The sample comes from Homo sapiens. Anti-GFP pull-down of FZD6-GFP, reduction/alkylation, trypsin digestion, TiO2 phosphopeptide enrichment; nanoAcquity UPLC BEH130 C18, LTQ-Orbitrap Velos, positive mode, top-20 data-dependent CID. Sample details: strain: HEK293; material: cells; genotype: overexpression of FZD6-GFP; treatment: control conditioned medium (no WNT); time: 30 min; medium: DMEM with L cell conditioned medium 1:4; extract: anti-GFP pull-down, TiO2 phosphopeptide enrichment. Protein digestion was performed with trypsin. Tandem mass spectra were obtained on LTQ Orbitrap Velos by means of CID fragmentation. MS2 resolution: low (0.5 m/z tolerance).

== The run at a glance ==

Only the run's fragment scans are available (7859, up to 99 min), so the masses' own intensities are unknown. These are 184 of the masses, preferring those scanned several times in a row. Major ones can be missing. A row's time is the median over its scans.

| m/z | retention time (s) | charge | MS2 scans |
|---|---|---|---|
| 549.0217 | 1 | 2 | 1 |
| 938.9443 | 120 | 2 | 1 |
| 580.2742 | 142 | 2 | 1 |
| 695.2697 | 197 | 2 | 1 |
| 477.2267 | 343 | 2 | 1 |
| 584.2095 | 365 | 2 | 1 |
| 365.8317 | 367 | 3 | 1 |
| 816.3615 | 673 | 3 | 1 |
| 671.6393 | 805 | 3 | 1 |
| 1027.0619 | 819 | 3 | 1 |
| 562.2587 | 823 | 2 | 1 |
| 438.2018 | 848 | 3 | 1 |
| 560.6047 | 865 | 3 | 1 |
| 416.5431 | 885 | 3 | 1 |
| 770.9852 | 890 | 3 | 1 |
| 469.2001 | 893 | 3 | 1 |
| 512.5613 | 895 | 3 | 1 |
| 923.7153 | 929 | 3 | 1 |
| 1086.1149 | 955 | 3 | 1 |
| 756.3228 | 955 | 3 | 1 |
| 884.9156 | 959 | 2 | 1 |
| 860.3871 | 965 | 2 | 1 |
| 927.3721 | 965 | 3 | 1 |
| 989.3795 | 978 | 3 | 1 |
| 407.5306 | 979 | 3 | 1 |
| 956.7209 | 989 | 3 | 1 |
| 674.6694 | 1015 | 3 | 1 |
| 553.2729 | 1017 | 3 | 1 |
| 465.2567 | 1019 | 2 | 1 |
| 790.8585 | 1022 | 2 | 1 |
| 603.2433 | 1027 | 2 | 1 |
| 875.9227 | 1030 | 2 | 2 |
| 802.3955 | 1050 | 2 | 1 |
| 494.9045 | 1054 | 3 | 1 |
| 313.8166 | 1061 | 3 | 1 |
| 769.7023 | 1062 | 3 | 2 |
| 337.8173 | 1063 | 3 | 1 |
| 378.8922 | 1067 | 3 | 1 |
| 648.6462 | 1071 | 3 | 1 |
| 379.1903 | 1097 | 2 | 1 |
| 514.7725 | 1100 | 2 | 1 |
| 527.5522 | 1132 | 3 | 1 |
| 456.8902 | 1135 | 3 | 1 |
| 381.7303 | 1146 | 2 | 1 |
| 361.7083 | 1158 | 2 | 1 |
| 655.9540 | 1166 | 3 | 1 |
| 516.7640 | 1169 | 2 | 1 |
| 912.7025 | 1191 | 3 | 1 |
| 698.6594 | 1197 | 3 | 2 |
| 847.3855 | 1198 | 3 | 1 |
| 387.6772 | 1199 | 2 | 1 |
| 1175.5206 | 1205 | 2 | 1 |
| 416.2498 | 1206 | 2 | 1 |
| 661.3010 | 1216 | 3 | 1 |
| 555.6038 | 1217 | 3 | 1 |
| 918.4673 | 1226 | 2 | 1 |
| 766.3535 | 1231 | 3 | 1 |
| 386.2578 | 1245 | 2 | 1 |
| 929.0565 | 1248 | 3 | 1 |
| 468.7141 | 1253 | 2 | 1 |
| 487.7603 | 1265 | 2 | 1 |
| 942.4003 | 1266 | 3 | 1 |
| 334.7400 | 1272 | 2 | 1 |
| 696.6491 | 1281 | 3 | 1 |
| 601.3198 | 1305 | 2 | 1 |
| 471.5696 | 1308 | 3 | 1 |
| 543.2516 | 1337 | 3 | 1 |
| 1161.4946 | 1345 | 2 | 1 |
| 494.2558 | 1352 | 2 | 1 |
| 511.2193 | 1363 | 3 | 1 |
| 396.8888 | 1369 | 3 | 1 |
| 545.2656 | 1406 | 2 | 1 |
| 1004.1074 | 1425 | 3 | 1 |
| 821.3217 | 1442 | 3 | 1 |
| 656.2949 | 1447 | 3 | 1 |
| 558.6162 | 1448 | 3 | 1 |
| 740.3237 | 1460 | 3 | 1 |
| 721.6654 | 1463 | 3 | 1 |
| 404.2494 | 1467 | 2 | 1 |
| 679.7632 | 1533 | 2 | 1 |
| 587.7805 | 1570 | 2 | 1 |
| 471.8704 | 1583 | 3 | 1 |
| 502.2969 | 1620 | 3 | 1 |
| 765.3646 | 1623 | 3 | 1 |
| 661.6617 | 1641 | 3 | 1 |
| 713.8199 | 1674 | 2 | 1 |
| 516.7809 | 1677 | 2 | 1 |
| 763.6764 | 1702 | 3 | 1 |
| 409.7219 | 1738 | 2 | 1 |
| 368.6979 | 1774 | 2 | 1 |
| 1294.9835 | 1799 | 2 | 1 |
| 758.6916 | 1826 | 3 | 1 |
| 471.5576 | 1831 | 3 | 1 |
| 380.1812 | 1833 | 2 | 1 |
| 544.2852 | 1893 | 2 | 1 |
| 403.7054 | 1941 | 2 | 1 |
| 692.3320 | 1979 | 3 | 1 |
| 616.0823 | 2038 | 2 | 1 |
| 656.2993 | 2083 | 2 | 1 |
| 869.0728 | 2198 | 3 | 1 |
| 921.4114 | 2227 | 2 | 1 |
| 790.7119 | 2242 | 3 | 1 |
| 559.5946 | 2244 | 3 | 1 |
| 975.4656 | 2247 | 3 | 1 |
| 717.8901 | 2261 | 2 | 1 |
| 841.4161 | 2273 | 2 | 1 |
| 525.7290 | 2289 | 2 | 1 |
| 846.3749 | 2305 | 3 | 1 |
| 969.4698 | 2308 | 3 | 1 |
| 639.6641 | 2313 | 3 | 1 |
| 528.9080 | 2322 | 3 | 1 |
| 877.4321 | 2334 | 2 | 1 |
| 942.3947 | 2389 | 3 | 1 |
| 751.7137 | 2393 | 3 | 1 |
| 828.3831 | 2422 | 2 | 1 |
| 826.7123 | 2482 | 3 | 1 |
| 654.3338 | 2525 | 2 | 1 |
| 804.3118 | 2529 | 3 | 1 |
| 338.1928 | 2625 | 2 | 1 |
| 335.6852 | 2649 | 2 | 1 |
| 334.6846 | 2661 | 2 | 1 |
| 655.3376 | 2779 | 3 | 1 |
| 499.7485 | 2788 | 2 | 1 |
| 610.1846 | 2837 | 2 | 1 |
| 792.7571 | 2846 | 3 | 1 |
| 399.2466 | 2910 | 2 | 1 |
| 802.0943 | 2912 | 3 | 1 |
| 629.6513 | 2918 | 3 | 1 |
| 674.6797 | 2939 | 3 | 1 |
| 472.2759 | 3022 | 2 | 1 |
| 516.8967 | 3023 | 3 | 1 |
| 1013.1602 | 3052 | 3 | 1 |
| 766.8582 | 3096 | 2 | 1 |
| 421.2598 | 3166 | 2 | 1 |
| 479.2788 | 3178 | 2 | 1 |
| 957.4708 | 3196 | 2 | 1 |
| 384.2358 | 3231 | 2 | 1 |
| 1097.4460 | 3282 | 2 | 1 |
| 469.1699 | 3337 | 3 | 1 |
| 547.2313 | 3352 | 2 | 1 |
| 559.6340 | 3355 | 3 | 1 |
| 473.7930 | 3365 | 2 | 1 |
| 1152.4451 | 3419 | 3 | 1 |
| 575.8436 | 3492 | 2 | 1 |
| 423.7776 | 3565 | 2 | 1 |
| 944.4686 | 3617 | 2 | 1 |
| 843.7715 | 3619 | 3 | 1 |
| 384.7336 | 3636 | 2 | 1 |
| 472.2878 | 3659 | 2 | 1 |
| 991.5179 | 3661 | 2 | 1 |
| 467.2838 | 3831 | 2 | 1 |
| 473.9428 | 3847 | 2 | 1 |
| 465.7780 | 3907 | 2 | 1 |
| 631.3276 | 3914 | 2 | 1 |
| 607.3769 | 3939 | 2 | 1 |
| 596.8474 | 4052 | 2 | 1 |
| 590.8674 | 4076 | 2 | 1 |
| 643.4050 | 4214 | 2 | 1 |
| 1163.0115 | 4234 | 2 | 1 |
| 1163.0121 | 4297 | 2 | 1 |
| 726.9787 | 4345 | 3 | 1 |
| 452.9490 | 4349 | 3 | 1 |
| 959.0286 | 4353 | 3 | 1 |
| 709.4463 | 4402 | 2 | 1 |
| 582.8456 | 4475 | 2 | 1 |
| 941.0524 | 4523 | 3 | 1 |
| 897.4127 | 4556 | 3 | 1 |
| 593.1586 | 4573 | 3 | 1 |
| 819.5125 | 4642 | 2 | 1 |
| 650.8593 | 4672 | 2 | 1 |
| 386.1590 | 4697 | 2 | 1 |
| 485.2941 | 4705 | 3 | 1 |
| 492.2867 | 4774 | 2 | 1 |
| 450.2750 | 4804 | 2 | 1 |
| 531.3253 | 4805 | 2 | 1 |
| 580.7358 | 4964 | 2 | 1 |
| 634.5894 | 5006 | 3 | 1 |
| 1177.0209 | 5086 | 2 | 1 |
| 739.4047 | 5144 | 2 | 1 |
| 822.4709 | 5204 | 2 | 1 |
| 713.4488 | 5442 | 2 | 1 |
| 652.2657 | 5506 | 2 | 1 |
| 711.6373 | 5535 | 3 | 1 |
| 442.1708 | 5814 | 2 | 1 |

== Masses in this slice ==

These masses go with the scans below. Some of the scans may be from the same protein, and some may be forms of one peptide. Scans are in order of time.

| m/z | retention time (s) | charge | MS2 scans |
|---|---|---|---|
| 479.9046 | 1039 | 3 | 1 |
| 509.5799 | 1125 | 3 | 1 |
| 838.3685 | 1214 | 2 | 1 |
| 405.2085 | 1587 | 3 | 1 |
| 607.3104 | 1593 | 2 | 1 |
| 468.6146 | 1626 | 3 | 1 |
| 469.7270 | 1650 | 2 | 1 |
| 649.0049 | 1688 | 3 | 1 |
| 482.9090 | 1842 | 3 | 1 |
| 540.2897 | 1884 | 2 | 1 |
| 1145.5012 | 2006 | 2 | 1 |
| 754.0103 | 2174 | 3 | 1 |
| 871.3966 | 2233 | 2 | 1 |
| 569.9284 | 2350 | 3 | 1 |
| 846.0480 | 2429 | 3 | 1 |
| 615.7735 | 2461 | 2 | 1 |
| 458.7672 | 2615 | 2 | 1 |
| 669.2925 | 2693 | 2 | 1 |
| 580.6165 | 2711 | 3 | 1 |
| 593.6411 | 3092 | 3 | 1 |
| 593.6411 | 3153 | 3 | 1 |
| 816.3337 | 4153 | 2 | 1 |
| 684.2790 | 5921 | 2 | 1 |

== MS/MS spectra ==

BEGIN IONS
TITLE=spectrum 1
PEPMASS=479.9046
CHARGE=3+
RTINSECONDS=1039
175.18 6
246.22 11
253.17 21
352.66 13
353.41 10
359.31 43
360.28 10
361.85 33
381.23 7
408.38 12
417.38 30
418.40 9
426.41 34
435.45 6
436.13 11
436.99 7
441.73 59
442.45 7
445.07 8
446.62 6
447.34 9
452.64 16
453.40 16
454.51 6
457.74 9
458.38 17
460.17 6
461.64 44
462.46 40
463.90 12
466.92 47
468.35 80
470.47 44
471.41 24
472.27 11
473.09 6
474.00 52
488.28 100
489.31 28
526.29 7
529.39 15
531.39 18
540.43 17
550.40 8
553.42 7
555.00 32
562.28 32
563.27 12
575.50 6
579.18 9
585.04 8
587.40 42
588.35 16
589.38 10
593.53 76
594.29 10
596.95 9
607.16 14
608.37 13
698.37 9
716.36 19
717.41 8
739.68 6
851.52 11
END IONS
Sequence: DHKPEDEVELAR
Estimated probability: 0.99
Protein: Protein phosphatase 1G (PPM1G, O15355)
Fragment annotation: y_1 = 175.18; y_2 = 246.22; y_3 = 359.31; y_4 = 488.28; y_5 = 587.40; y_6 = 716.36; y_9 2+ = 529.39; y_10 2+ = 593.53; y_11 3+ = 441.73; b_2 = 253.17; b_3 = 381.23; b_6 2+ = 361.85; b_7 = 851.52; b_7 2+ = 426.41; b_9 2+ = 540.43; b_10 2+ = 596.95; b_6-H2O 2+ = 352.66; b_7-H2O 2+ = 417.38; b_8-H2O 2+ = 466.92; b_9-H2O 2+ = 531.39; prec-H2O 3+ = 474.00; y_3 M+1 = 360.28; y_4 M+1 = 489.31; y_5 M+1 = 588.35; y_6 M+1 = 717.41

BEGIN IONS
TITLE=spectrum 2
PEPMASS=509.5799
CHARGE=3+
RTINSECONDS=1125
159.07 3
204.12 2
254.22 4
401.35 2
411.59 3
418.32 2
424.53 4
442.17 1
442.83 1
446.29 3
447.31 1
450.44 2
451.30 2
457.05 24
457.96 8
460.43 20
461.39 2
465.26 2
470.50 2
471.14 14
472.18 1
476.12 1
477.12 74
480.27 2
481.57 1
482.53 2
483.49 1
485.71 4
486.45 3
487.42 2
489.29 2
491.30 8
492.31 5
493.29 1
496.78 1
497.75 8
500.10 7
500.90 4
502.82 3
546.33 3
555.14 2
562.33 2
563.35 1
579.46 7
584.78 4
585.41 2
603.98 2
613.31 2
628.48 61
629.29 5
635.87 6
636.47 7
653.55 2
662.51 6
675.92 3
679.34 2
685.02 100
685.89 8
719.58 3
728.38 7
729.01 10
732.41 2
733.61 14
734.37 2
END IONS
Sequence: ASISRLS[Phospho]GEQVDGK
Estimated probability: 0.90
Not ruled out: ASIS[Phospho]RLSGEQVDGK - 0.05
Same sequence; the site is what is uncertain.
Protein: Frizzled-6 (FZD6, O60353)
Fragment annotation (first sequence): y_2 = 204.12; y_5 = 546.33; y_10 2+ = 584.78; y_12 2+ = 685.02; y_12 3+ = 457.05; y_13 2+ = 728.38; b_2 = 159.07; b_9 2+ = 491.30; b_12 2+ = 662.51; y_11-H3PO4 2+ = 579.46; y_12-H3PO4 2+ = 635.87; b_3-H2O = 254.22; y_11 2+ or b_6 = 628.48; prec-H3PO4 3+ = 477.12

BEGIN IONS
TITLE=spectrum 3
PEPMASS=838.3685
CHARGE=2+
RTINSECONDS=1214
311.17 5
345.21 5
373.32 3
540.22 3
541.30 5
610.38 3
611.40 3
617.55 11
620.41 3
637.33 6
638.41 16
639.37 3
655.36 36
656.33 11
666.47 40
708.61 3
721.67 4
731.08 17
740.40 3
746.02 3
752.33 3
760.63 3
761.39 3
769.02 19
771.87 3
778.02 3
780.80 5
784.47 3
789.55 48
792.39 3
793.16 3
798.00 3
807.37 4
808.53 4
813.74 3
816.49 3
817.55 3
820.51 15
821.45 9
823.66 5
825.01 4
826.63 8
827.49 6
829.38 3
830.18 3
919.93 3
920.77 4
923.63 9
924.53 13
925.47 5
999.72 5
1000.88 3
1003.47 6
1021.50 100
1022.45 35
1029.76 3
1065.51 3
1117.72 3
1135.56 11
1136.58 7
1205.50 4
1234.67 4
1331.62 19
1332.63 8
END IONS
Sequence: SQEPVNPPSEAS[Phospho]PTR
Estimated probability: 0.99
Protein: Serine/arginine repetitive matrix protein 2 (SRRM2, Q9UQ35)
Fragment annotation: y_3 = 373.32; y_4 = 540.22; y_5 = 611.40; y_6 = 740.40; y_8 = 924.53; y_9 = 1021.50; y_10 = 1135.56; y_11 = 1234.67; y_12 = 1331.62; y_12 2+ = 666.47; y_13 2+ = 731.08; b_3 = 345.21; b_5 = 541.30; b_6 = 655.36; b_7 = 752.33; b_10 = 1065.51; y_9-H3PO4 = 923.63; y_9-H2O = 1003.47; y_12-H3PO4 2+ = 617.55; y_14-H3PO4 2+ = 746.02; b_6-H2O = 637.33; b_6-NH3 = 638.41; b_12-H3PO4 = 1205.50; prec-H3PO4 2+ = 789.55; prec-H2O 2+ = 829.38; b_6-NH3 M+1 = 639.37; b_6 M+1 = 656.33; y_8 M+1 = 925.47; y_9 M+1 = 1022.45; y_12 M+1 = 1332.63

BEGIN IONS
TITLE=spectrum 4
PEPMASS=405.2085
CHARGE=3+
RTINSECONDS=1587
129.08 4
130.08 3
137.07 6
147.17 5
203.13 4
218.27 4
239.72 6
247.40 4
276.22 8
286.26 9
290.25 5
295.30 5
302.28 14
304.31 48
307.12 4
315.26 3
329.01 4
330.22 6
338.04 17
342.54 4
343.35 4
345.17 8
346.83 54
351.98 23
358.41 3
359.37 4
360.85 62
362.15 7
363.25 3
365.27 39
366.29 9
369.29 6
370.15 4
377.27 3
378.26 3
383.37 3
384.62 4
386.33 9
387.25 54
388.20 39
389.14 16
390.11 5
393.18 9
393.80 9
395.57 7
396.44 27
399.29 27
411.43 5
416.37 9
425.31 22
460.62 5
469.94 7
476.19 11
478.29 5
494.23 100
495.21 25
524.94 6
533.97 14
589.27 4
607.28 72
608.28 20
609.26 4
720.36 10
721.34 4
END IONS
Sequence: FKSDELEFAK
Estimated probability: 0.99
Protein: Frizzled-6 (FZD6, O60353)
Fragment annotation: y_1 = 147.17; y_2 = 218.27; y_3 = 365.27; y_4 = 494.23; y_9 2+ = 533.97; b_2 = 276.22; b_4 = 478.29; b_6 = 720.36; b_6 2+ = 360.85; b_7 2+ = 425.31; y_1-H2O = 129.08; y_4-H2O = 476.19; b_3-H2O = 345.17; b_7-H2O 2+ = 416.37; y_5 2+ or b_5 2+ = 304.31; b_5 or y_5 = 607.28; prec-H2O 3+ = 399.29; y_3 M+1 = 366.29; y_4 M+1 = 495.21; b_6 M+1 = 721.34

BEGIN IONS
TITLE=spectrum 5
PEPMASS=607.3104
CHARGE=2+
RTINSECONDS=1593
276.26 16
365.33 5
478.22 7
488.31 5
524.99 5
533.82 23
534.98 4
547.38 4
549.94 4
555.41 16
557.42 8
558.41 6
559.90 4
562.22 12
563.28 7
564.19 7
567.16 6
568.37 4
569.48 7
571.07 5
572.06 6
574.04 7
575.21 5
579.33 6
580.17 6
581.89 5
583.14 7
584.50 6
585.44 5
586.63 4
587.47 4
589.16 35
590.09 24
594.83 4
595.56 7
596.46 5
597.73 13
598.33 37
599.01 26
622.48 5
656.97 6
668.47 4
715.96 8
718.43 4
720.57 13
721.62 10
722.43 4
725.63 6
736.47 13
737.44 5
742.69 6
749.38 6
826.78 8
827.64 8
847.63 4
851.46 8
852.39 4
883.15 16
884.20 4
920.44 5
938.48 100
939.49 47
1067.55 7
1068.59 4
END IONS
Same neutral mass as scan 4, at another charge and at about the same time. Recurring here: that scan's b_2, b_4, b_6, y_3 and y_9 2+.
Sequence: FKSDELEFAK
Estimated probability: 0.99
Protein: Frizzled-6 (FZD6, O60353)
Fragment annotation: y_3 = 365.33; y_6 = 736.47; y_7 = 851.46; y_8 = 938.48; y_9 2+ = 533.82; b_2 = 276.26; b_4 = 478.22; b_6 = 720.57; b_9 = 1067.55; y_6-H2O = 718.43; y_8-H2O = 920.44; a_5 = 579.33; prec-H2O 2+ = 598.33; y_6 M+1 = 737.44; y_7 M+1 = 852.39; y_8 M+1 = 939.49; b_9 M+1 = 1068.59

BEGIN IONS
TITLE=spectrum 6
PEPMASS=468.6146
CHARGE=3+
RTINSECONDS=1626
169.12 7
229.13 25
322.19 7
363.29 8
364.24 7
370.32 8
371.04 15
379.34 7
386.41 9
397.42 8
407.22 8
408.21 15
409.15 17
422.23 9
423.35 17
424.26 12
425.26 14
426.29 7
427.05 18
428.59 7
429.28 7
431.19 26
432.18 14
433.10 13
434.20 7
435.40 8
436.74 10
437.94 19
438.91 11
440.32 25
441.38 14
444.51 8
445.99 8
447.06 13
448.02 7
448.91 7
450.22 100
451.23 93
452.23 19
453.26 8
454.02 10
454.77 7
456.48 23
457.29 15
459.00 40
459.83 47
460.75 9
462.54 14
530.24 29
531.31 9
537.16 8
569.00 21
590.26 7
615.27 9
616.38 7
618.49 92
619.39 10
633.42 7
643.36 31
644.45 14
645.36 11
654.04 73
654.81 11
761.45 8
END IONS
Sequence: PAVTTYKLVINGK
Estimated probability: 0.99
Protein: Immunoglobulin G-binding protein G (spg, P06654, Streptococcus sp.), a common contaminant
Fragment annotation: y_4 = 431.19; y_5 = 530.24; y_6 = 643.36; y_6 2+ = 322.19; y_7 2+ = 386.41; y_10 2+ = 569.00; y_11 2+ = 618.49; y_12 2+ = 654.04; b_2 = 169.12; b_6 = 633.42; b_7 = 761.45; b_8 2+ = 437.94; y_5 M+1 = 531.31; y_6 M+1 = 644.45

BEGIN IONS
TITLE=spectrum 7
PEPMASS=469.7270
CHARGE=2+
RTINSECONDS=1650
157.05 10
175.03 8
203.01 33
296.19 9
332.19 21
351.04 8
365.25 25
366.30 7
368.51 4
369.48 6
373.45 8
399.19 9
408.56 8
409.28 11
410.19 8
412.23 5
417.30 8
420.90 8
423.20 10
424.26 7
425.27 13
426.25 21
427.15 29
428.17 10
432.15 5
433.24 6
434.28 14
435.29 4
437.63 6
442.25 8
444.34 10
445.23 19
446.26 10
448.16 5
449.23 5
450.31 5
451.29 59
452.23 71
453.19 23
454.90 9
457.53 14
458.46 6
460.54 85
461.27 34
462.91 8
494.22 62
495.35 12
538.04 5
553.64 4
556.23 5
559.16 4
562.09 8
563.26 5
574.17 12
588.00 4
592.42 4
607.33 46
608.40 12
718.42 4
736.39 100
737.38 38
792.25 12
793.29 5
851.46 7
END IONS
Relative to scan 4, this peptide measures about 275.16 Da lighter. The peaks in common include scan 4's y_3 and y_4. Shifted by that mass: that scan's b_4 to 203.01 (b_2 here), b_6 to 445.23 (b_4 here).
Sequence: SDELEFAK
Estimated probability: 0.99
Protein: Frizzled-6 (FZD6, O60353)
Fragment annotation: y_3 = 365.25; y_4 = 494.22; y_5 = 607.33; y_6 = 736.39; y_7 = 851.46; y_7 2+ = 426.25; b_2 = 203.01; b_3 = 332.19; b_4 = 445.23; b_5 = 574.17; b_7 = 792.25; y_6-H2O = 718.42; b_4-H2O = 427.15; b_5-H2O = 556.23; a_2 = 175.03; prec-H2O 2+ = 460.54; y_3 M+1 = 366.30; b_4-H2O M+1 = 428.17; y_4 M+1 = 495.35; y_5 M+1 = 608.40; y_6 M+1 = 737.38; b_7 M+1 = 793.29

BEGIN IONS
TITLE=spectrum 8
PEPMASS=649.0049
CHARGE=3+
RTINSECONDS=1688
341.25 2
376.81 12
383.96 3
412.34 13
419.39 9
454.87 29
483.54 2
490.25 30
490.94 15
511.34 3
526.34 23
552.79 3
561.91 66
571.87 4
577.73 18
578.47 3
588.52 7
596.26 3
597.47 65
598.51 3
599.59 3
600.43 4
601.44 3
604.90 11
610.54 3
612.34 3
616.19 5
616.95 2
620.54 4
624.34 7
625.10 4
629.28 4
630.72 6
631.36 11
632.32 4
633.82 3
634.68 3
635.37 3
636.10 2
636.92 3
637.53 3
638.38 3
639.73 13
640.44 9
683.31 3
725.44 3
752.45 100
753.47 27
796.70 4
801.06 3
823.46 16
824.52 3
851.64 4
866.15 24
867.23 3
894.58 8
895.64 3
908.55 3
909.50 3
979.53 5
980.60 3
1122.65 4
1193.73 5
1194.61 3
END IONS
Sequence: TLPQAPTEAAAAAPQDPAPK
Estimated probability: 0.90
Protein: Y-box-binding protein 3 (YBX3, P16989)
Fragment annotation: y_4 = 412.34; y_7 = 752.45; y_7 2+ = 376.81; y_8 = 823.46; y_9 = 894.58; y_18 2+ = 866.15; b_5 = 511.34; b_9 = 909.50; b_10 2+ = 490.94; b_11 2+ = 526.34; b_12 = 1122.65; b_12 2+ = 561.91; b_13 = 1193.73; b_13 2+ = 597.47; b_18 2+ = 851.64; y_6-NH3 = 638.38; y_8 M+1 = 824.52; y_9 M+1 = 895.64; b_13 M+1 = 1194.61

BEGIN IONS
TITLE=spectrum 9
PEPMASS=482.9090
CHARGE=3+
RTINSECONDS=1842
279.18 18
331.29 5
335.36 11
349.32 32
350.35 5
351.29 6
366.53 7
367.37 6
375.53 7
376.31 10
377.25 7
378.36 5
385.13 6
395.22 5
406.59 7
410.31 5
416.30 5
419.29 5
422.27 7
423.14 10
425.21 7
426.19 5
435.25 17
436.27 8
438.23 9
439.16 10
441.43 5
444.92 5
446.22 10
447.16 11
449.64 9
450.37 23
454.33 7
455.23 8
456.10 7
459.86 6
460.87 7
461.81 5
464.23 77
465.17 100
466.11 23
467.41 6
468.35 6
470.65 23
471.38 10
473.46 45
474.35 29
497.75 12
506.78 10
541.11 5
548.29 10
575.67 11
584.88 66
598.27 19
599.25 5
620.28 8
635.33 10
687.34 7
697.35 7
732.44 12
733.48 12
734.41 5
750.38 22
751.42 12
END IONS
Sequence: LASYLDSVHALEE
Estimated probability: 0.35
Not ruled out: something unlisted - 0.65
Protein: Keratin, type I cytoskeletal 25 (KRT25, Q7Z3Z0) (or a close relative), a common contaminant, if the peptide is right
Fragment annotation: y_5 = 598.27; y_6 = 697.35; y_6 2+ = 349.32; y_8 2+ = 450.37; y_9 2+ = 506.78; b_4 = 435.25; b_5 = 548.29; b_7 = 750.38; y_5 M+1 = 599.25; b_7 M+1 = 751.42

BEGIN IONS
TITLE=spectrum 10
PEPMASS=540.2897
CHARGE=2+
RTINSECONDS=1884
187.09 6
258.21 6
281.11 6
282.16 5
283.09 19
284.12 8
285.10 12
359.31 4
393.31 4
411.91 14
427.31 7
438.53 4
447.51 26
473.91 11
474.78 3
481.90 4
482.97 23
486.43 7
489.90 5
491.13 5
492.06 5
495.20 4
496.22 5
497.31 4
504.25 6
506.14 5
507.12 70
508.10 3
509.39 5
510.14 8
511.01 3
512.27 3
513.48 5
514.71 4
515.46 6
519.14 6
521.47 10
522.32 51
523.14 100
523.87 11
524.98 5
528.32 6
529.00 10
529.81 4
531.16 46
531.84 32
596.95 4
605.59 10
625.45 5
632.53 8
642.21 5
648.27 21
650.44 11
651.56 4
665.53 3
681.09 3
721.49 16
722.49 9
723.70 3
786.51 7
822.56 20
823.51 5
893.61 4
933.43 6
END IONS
Sequence: DAATAEKVFK
Estimated probability: 0.99
Protein: Immunoglobulin G-binding protein G (spg, P06654, Streptococcus sp.), a common contaminant
Fragment annotation: y_3 = 393.31; y_4 = 521.47; y_5 = 650.44; y_6 = 721.49; y_7 = 822.56; y_7 2+ = 411.91; y_8 = 893.61; y_8 2+ = 447.51; y_9 2+ = 482.97; b_2 = 187.09; b_3 = 258.21; b_4 = 359.31; b_8 = 786.51; b_9 = 933.43; y_5-H2O = 632.53; y_9-H2O 2+ = 473.91; prec-H2O 2+ = 531.16; y_5 M+1 = 651.56; y_6 M+1 = 722.49; y_7 M+1 = 823.51

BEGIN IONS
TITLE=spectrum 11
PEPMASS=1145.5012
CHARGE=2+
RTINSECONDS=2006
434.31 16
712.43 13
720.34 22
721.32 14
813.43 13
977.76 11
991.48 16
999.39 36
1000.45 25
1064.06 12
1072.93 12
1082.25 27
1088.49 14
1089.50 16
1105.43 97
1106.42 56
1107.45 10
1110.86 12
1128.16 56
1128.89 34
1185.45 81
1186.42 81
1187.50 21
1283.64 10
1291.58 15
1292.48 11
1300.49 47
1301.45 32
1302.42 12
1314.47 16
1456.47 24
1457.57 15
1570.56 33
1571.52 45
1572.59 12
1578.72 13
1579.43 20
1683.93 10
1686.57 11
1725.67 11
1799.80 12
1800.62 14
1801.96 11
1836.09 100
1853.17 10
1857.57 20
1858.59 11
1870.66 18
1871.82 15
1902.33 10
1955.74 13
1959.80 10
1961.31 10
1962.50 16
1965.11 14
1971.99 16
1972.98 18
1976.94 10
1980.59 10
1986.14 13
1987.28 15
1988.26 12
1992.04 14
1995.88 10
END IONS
Sequence: KQYANDNGVDGEWTYDDATK
Estimated probability: 0.99
Protein: Immunoglobulin G-binding protein G (spg, P06654, Streptococcus sp.), a common contaminant
Fragment annotation: y_4 = 434.31; y_6 = 712.43; y_7 = 813.43; y_8 = 999.39; y_9 = 1128.16; y_10 = 1185.45; y_11 = 1300.49; y_13 = 1456.47; y_14 = 1570.56; y_16 = 1799.80; y_17 = 1870.66; b_6 = 720.34; b_10 = 1105.43; b_12 = 1291.58; b_14 = 1578.72; b_17 = 1971.99; b_10-NH3 = 1088.49; y_8 M+1 = 1000.45; b_10 M+1 = 1106.42; b_12 M+1 = 1292.48; y_11 M+1 = 1301.45; y_13 M+1 = 1457.57; y_16 M+1 = 1800.62; y_17 M+1 = 1871.82; b_17 M+1 = 1972.98

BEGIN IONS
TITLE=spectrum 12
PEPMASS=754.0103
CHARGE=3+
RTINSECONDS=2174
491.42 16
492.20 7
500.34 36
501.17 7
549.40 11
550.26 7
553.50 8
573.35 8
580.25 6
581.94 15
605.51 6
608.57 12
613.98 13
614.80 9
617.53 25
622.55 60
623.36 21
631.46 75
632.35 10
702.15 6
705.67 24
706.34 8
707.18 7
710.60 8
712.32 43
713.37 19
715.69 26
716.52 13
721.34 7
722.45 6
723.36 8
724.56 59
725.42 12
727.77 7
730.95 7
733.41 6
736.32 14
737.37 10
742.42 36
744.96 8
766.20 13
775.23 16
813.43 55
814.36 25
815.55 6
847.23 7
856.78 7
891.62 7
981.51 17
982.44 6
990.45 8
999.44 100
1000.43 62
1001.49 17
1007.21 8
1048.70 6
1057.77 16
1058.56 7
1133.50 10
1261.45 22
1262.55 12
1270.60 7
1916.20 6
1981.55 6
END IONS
Sequence: KQYANDNGVDGVWTYDDATK
Estimated probability: 0.99
Protein: Immunoglobulin G-binding protein G (spg, P06654, Streptococcus sp.), a common contaminant
Fragment annotation: y_5 = 549.40; y_6 = 712.32; y_7 = 813.43; y_8 = 999.44; y_8 2+ = 500.34; y_11 = 1270.60; b_4 = 491.42; b_5 = 605.51; b_8 = 891.62; b_9 = 990.45; b_10 2+ = 553.50; b_11 2+ = 581.94; b_12 = 1261.45; b_12 2+ = 631.46; b_13 2+ = 724.56; b_14 2+ = 775.23; b_15 2+ = 856.78; b_18 2+ = 1007.21; y_8-H2O = 981.51; b_12-H2O 2+ = 622.55; b_19-H2O 2+ = 1048.70; b_13-H2O 2+ or b_13-NH3 2+ = 715.69; b_14-H2O 2+ or b_14-NH3 2+ = 766.20; b_19 2+ or y_19-H2O 2+ = 1057.77; y_6 M+1 = 713.37; y_7 M+1 = 814.36; y_8 M+1 = 1000.43; b_12 M+1 = 1262.55

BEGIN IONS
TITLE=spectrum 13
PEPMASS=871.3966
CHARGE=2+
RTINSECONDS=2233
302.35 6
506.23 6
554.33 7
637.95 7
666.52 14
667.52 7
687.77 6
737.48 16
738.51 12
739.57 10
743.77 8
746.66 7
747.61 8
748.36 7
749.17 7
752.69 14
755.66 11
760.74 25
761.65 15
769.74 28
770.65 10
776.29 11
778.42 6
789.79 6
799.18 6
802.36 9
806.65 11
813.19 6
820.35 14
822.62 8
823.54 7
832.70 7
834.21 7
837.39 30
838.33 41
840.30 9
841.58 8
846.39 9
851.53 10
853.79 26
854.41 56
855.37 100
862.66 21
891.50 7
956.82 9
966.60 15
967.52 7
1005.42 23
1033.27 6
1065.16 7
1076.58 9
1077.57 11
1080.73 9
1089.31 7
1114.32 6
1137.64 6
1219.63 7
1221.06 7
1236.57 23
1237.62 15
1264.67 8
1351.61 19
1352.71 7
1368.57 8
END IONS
Sequence: VFKQYANDNGVDGEW
Estimated probability: 0.99
Protein: Immunoglobulin G-binding protein G (spg, P06654, Streptococcus sp.), a common contaminant
Fragment annotation: y_4 = 506.23; y_7 = 776.29; y_8 = 891.50; y_9 = 1005.42; y_10 = 1076.58; y_13 2+ = 748.36; b_5 = 666.52; b_6 = 737.48; b_7 = 851.53; b_8 = 966.60; b_9 = 1080.73; b_10 = 1137.64; b_11 = 1236.57; b_12 = 1351.61; b_11-NH3 = 1219.63; prec-H2O 2+ = 862.66; b_5 M+1 = 667.52; b_8 M+1 = 967.52; b_11 M+1 = 1237.62; b_12 M+1 = 1352.71

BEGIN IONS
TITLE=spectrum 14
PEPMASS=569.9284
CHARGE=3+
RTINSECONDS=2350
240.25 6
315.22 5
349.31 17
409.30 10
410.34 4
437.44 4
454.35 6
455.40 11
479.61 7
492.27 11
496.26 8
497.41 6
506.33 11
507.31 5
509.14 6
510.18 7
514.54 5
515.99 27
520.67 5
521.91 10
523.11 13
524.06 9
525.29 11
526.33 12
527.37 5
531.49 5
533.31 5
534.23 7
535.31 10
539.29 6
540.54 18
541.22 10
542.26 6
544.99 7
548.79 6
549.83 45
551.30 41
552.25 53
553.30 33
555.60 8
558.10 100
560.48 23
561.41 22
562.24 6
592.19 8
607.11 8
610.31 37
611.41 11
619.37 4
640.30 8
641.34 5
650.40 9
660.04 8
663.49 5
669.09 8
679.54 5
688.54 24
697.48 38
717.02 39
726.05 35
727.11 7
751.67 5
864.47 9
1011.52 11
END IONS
Sequence: GSLGGGFSSGGFSGGSFSR
Estimated probability: 0.99
Protein: Keratin, type I cytoskeletal 10 (KRT10, P13645) (or a close relative), a common contaminant
Fragment annotation: y_3 = 409.30; y_4 = 496.26; y_5 = 553.30; y_6 = 610.31; y_7 2+ = 349.31; y_11 2+ = 523.11; y_13 2+ = 640.30; y_14 2+ = 669.09; y_16 2+ = 726.05; b_4 = 315.22; b_8 = 663.49; b_11 = 864.47; b_12 = 1011.52; b_12 2+ = 506.33; b_13 2+ = 549.83; b_15 2+ = 607.11; b_16 2+ = 650.40; y_5-H2O = 535.31; y_14-H2O 2+ = 660.04; y_15-H2O 2+ = 688.54; y_16-H2O 2+ = 717.02; b_3-H2O = 240.25; y_7 or y_15 2+ = 697.48; y_6 M+1 = 611.41

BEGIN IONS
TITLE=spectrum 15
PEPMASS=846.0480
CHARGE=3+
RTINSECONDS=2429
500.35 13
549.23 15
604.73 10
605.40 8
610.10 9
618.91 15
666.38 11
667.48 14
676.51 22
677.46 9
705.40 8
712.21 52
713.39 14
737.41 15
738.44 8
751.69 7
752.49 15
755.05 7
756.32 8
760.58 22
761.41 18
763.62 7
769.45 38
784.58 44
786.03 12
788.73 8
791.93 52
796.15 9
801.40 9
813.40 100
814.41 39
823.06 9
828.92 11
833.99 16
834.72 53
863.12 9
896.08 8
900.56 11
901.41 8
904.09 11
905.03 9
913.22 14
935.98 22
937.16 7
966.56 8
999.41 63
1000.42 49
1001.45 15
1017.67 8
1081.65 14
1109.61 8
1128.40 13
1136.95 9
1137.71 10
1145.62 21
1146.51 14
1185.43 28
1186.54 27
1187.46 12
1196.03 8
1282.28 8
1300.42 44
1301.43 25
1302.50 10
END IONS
Compared with scan 11, this peptide measures about 246.13 Da heavier. Shared peaks include that scan's y_6, y_7, y_8, y_9, y_10 and y_11. Moved by the same mass: scan 11's b_6 to 966.56 (b_8 here).
Sequence: VFKQYANDNGVDGEWTYDDATK
Estimated probability: 0.99
Protein: Immunoglobulin G-binding protein G (spg, P06654, Streptococcus sp.), a common contaminant
Fragment annotation: y_5 = 549.23; y_6 = 712.21; y_7 = 813.40; y_8 = 999.41; y_8 2+ = 500.35; y_9 = 1128.40; y_10 = 1185.43; y_11 = 1300.42; y_14 2+ = 786.03; y_16 2+ = 900.56; y_17 2+ = 935.98; y_18 2+ = 1017.67; y_19 2+ = 1081.65; y_20 2+ = 1145.62; b_5 = 666.38; b_6 = 737.41; b_8 = 966.56; b_11 2+ = 618.91; b_12 2+ = 676.51; b_14 2+ = 769.45; b_16 2+ = 913.22; b_19 2+ = 1109.61; y_6 M+1 = 713.39; b_6 M+1 = 738.44; y_7 M+1 = 814.41; y_8 M+1 = 1000.42; y_10 M+1 = 1186.54; y_11 M+1 = 1301.43

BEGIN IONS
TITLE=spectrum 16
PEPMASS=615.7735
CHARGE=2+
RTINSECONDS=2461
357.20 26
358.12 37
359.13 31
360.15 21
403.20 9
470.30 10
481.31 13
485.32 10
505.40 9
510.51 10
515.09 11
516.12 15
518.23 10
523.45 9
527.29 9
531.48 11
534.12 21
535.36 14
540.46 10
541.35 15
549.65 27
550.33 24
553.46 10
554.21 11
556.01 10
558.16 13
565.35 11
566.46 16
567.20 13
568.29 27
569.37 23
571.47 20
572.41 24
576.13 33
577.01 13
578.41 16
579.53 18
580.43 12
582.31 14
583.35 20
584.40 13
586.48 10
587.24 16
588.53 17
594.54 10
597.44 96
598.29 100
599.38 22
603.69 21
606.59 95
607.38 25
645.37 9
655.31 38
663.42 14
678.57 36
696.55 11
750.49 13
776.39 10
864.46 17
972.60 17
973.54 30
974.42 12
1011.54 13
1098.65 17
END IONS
Against scan 14, the neutral mass is about 477.23 Da lighter. Recurring here: scan 14's b_8, b_11 and b_12.
Sequence: GSLGGGFSSGGFSGG
Estimated probability: 0.99
Protein: Keratin, type I cytoskeletal 10 (KRT10, P13645) (or a close relative), a common contaminant
Fragment annotation: y_6 = 481.31; y_7 = 568.29; y_8 = 655.31; y_12 = 973.54; b_7 = 576.13; b_8 = 663.42; b_9 = 750.49; b_11 = 864.46; b_12 = 1011.54; b_13 = 1098.65; b_8-H2O = 645.37; prec-H2O 2+ = 606.59; b_7 M+1 = 577.01; y_12 M+1 = 974.42

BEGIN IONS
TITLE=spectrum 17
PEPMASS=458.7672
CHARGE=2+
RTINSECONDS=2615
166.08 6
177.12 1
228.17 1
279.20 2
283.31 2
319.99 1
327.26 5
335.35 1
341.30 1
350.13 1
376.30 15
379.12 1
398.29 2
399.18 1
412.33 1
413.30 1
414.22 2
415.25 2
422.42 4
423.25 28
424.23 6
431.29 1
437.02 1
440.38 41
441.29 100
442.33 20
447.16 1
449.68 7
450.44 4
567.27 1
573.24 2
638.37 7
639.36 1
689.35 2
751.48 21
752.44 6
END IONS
Sequence: ARPELALF
Estimated probability: 0.99
Protein: Frizzled-6 (FZD6, O60353)
Fragment annotation: y_1 = 166.08; y_2 = 279.20; y_6 = 689.35; y_7 2+ = 423.25; b_6 = 638.37; b_7 = 751.48; b_7 2+ = 376.30; prec-H2O 2+ = 449.68; b_6 M+1 = 639.36; b_7 M+1 = 752.44

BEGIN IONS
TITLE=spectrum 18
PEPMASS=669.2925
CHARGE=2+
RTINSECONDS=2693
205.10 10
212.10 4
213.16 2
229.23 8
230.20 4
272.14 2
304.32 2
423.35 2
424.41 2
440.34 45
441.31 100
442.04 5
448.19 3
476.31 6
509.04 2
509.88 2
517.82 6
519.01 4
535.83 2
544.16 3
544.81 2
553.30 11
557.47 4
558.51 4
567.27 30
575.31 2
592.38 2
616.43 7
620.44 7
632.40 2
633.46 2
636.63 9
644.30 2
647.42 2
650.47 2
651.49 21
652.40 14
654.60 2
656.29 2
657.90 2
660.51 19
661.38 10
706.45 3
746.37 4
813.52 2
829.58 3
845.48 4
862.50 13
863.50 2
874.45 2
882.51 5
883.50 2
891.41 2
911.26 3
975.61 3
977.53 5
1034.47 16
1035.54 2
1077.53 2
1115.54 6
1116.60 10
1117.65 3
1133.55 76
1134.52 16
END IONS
Sequence: QYANDNGVDGVW
Estimated probability: 0.99
Protein: Immunoglobulin G-binding protein G (spg, P06654, Streptococcus sp.), a common contaminant
Fragment annotation: y_1 = 205.10; y_2 = 304.32; y_4 = 476.31; y_6 = 632.40; y_9 = 975.61; b_5 = 592.38; b_6 = 706.45; b_8 = 862.50; b_9 = 977.53; b_10 = 1034.47; b_11 = 1133.55; b_8-NH3 = 845.48; b_11-H2O = 1115.54; b_11-NH3 = 1116.60; prec-H2O 2+ = 660.51; b_8 M+1 = 863.50; b_10 M+1 = 1035.54; b_11-NH3 M+1 = 1117.65; b_11 M+1 = 1134.52

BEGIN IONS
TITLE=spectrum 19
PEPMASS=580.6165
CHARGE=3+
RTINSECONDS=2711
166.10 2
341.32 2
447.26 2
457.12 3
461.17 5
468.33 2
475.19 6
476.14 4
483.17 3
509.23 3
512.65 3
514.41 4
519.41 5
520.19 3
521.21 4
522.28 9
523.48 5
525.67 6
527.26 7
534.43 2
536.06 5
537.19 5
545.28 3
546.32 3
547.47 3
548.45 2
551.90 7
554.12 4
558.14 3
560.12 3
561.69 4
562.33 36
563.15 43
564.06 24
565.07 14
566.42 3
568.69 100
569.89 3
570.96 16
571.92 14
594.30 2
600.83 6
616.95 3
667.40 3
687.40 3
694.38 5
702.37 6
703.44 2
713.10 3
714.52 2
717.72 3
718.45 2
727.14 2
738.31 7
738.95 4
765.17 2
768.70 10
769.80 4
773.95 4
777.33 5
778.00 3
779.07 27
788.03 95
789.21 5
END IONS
Sequence: GETTTEAVDAATAEKVF
Estimated probability: 0.99
Protein: Immunoglobulin G-binding protein G (spg, P06654, Streptococcus sp.), a common contaminant
Fragment annotation: y_1 = 166.10; y_4 = 522.28; y_6 = 694.38; b_16 2+ = 788.03; b_16-H2O 2+ = 779.07; y_15-H2O 2+ or y_15-NH3 2+ = 768.70

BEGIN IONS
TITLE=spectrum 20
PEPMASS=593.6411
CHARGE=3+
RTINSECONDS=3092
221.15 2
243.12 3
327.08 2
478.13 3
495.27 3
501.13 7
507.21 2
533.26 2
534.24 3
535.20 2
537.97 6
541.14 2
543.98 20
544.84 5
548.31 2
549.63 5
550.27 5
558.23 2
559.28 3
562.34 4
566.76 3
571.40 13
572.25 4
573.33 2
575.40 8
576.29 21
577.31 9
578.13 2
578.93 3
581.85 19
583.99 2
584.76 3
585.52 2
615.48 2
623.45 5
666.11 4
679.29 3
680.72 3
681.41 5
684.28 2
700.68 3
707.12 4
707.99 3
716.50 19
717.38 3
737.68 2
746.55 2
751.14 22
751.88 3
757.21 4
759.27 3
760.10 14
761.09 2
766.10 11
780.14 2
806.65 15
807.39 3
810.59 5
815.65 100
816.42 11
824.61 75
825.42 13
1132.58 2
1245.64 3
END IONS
Sequence: TFTVTEKPEVIDASEL
Estimated probability: 0.99
Protein: Immunoglobulin G-binding protein G (spg, P06654, Streptococcus sp.), a common contaminant
Fragment annotation: y_5 = 534.24; y_12 2+ = 666.11; y_14 2+ = 766.10; b_5 = 550.27; b_6 = 679.29; b_7 = 807.39; b_10 = 1132.58; b_10 2+ = 566.76; b_11 = 1245.64; b_11 2+ = 623.45; b_13 2+ = 716.50; b_14 2+ = 760.10; b_15 2+ = 824.61; y_2-H2O = 243.12; b_14-H2O 2+ = 751.14; b_15-H2O 2+ = 815.65

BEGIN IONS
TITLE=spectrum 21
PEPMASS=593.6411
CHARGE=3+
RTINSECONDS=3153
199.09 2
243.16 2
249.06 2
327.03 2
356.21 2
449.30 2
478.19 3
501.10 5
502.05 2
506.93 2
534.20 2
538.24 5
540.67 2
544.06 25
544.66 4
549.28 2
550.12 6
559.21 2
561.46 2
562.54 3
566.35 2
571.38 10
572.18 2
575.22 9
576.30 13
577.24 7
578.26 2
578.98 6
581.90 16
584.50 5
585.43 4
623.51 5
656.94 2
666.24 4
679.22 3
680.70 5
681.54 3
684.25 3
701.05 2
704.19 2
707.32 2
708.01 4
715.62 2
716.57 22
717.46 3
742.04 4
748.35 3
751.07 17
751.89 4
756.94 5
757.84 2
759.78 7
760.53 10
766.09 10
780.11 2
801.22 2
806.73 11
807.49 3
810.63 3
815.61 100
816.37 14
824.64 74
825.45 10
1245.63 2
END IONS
The same precursor as scan 20. The peaks in common include that scan's b_6, b_11, b_11 2+, b_13 2+, b_15 2+, y_5 and y_14 2+.
Sequence: TFTVTEKPEVIDASEL
Estimated probability: 0.99
Protein: Immunoglobulin G-binding protein G (spg, P06654, Streptococcus sp.), a common contaminant
Fragment annotation: y_5 = 534.20; y_14 2+ = 766.09; b_6 = 679.22; b_11 = 1245.63; b_11 2+ = 623.51; b_13 2+ = 716.57; b_15 2+ = 824.64; y_2-H2O = 243.16; b_14-H2O 2+ = 751.07; b_15-H2O 2+ = 815.61

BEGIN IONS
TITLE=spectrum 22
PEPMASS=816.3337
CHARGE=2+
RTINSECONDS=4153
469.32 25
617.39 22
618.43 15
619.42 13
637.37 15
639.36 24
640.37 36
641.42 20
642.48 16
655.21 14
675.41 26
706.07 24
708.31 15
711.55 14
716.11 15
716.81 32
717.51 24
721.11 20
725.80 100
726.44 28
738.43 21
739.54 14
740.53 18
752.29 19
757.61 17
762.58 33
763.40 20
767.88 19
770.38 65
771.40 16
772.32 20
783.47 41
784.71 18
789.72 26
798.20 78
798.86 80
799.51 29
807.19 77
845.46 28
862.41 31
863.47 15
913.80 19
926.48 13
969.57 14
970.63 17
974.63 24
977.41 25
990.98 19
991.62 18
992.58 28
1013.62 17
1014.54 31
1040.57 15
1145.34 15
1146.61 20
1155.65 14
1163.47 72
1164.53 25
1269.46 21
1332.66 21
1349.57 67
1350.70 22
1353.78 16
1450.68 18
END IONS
Sequence: QYANDNGVDGEWTY
Estimated probability: 0.99
Protein: Immunoglobulin G-binding protein G (spg, P06654, Streptococcus sp.), a common contaminant
Fragment annotation: y_3 = 469.32; y_5 = 655.21; y_6 = 770.38; y_8 = 926.48; y_9 = 1040.57; y_11 = 1269.46; b_8 = 862.41; b_9 = 977.41; b_11 = 1163.47; b_12 = 1349.57; b_13 = 1450.68; y_6-H2O = 752.29; b_8-NH3 = 845.46; prec-H2O 2+ = 807.19; y_6 M+1 = 771.40; b_8 M+1 = 863.47; b_11 M+1 = 1164.53; b_12 M+1 = 1350.70

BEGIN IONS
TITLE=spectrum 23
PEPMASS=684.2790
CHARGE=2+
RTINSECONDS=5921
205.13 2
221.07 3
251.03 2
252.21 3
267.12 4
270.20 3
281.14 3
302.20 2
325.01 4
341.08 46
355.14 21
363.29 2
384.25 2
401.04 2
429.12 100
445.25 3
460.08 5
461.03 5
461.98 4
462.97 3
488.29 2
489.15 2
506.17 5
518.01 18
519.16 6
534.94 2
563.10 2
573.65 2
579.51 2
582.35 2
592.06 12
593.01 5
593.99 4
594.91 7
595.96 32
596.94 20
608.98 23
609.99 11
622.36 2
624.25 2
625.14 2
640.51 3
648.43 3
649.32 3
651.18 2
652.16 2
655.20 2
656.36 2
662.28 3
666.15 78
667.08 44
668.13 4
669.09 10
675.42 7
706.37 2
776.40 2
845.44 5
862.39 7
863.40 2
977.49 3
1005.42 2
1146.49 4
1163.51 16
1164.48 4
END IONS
Compared with scan 22, this peptide measures about 264.11 Da lighter. Recurring here: scan 22's b_8, b_9 and b_11. Moved by the same mass: scan 22's y_3 to 205.13 (y_1 here), y_6 to 506.17 (y_4 here), y_8 to 662.28 (y_6 here), y_11 to 1005.42 (y_9 here).
Sequence: QYANDNGVDGEW
Estimated probability: 0.85
Not ruled out: something unlisted - 0.15
Protein: Immunoglobulin G-binding protein G (spg, P06654, Streptococcus sp.), a common contaminant
Fragment annotation: y_1 = 205.13; y_4 = 506.17; y_6 = 662.28; y_9 = 1005.42; b_5 = 592.06; b_8 = 862.39; b_9 = 977.49; b_11 = 1163.51; b_4-NH3 = 460.08; b_8-NH3 = 845.44; b_11-NH3 = 1146.49; prec-H2O 2+ = 675.42; b_5 M+1 = 593.01; b_8 M+1 = 863.40; b_11 M+1 = 1164.48

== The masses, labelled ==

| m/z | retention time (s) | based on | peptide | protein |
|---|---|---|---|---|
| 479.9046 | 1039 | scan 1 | DHKPEDEVELAR | PPM1G |
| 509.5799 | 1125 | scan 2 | ASISRLS[Phospho]GEQVDGK (site uncertain) | FZD6 |
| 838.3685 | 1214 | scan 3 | SQEPVNPPSEAS[Phospho]PTR | SRRM2 |
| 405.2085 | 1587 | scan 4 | FKSDELEFAK | FZD6 |
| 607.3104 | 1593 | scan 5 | FKSDELEFAK | FZD6 |
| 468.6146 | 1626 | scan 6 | PAVTTYKLVINGK | spg of Streptococcus sp., a contaminant |
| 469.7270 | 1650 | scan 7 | SDELEFAK | FZD6 |
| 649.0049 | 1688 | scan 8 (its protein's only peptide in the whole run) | TLPQAPTEAAAAAPQDPAPK | YBX3 (rests on one peptide) |
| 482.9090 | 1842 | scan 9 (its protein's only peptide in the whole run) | LASYLDSVHALEE (only a guess) | KRT25 (or a close relative), a contaminant, if the peptide is right (rests on one peptide) |
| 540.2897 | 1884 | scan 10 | DAATAEKVFK | spg of Streptococcus sp., a contaminant |
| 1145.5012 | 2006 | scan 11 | KQYANDNGVDGEWTYDDATK | spg of Streptococcus sp., a contaminant |
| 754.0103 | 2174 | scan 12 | KQYANDNGVDGVWTYDDATK | spg of Streptococcus sp., a contaminant |
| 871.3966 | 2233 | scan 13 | VFKQYANDNGVDGEW | spg of Streptococcus sp., a contaminant |
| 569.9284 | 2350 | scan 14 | GSLGGGFSSGGFSGGSFSR | KRT10 (or a close relative), a contaminant |
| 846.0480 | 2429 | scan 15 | VFKQYANDNGVDGEWTYDDATK | spg of Streptococcus sp., a contaminant |
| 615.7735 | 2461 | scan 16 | GSLGGGFSSGGFSGG | KRT10 (or a close relative), a contaminant |
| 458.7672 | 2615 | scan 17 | ARPELALF | FZD6 |
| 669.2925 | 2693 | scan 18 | QYANDNGVDGVW | spg of Streptococcus sp., a contaminant |
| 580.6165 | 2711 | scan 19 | GETTTEAVDAATAEKVF | spg of Streptococcus sp., a contaminant |
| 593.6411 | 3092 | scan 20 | TFTVTEKPEVIDASEL | spg of Streptococcus sp., a contaminant |
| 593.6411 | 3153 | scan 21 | TFTVTEKPEVIDASEL | spg of Streptococcus sp., a contaminant |
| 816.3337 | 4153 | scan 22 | QYANDNGVDGEWTY | spg of Streptococcus sp., a contaminant |
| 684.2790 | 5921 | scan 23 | QYANDNGVDGEW | spg of Streptococcus sp., a contaminant |

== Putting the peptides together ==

- Scans 2, 4, 5, 7 and 17: 4 peptides of Frizzled-6 (FZD6, O60353). These scans cover residues 190-199, 469-476 and 623-636 of its 706 residues.
- Scans 6, 10, 11, 12, 13, 15, 18, 19, 20, 21, 22 and 23: 11 peptides of Immunoglobulin G-binding protein G (spg, P06654, Streptococcus sp.), a common contaminant. These scans cover residues 240-292, 294-306 and 327-346 of its 448 residues.
- Scans 14 and 16: 2 peptides of Keratin, type I cytoskeletal 10 (KRT10, P13645), a common contaminant. These scans cover residues 41-59 of its 584 residues.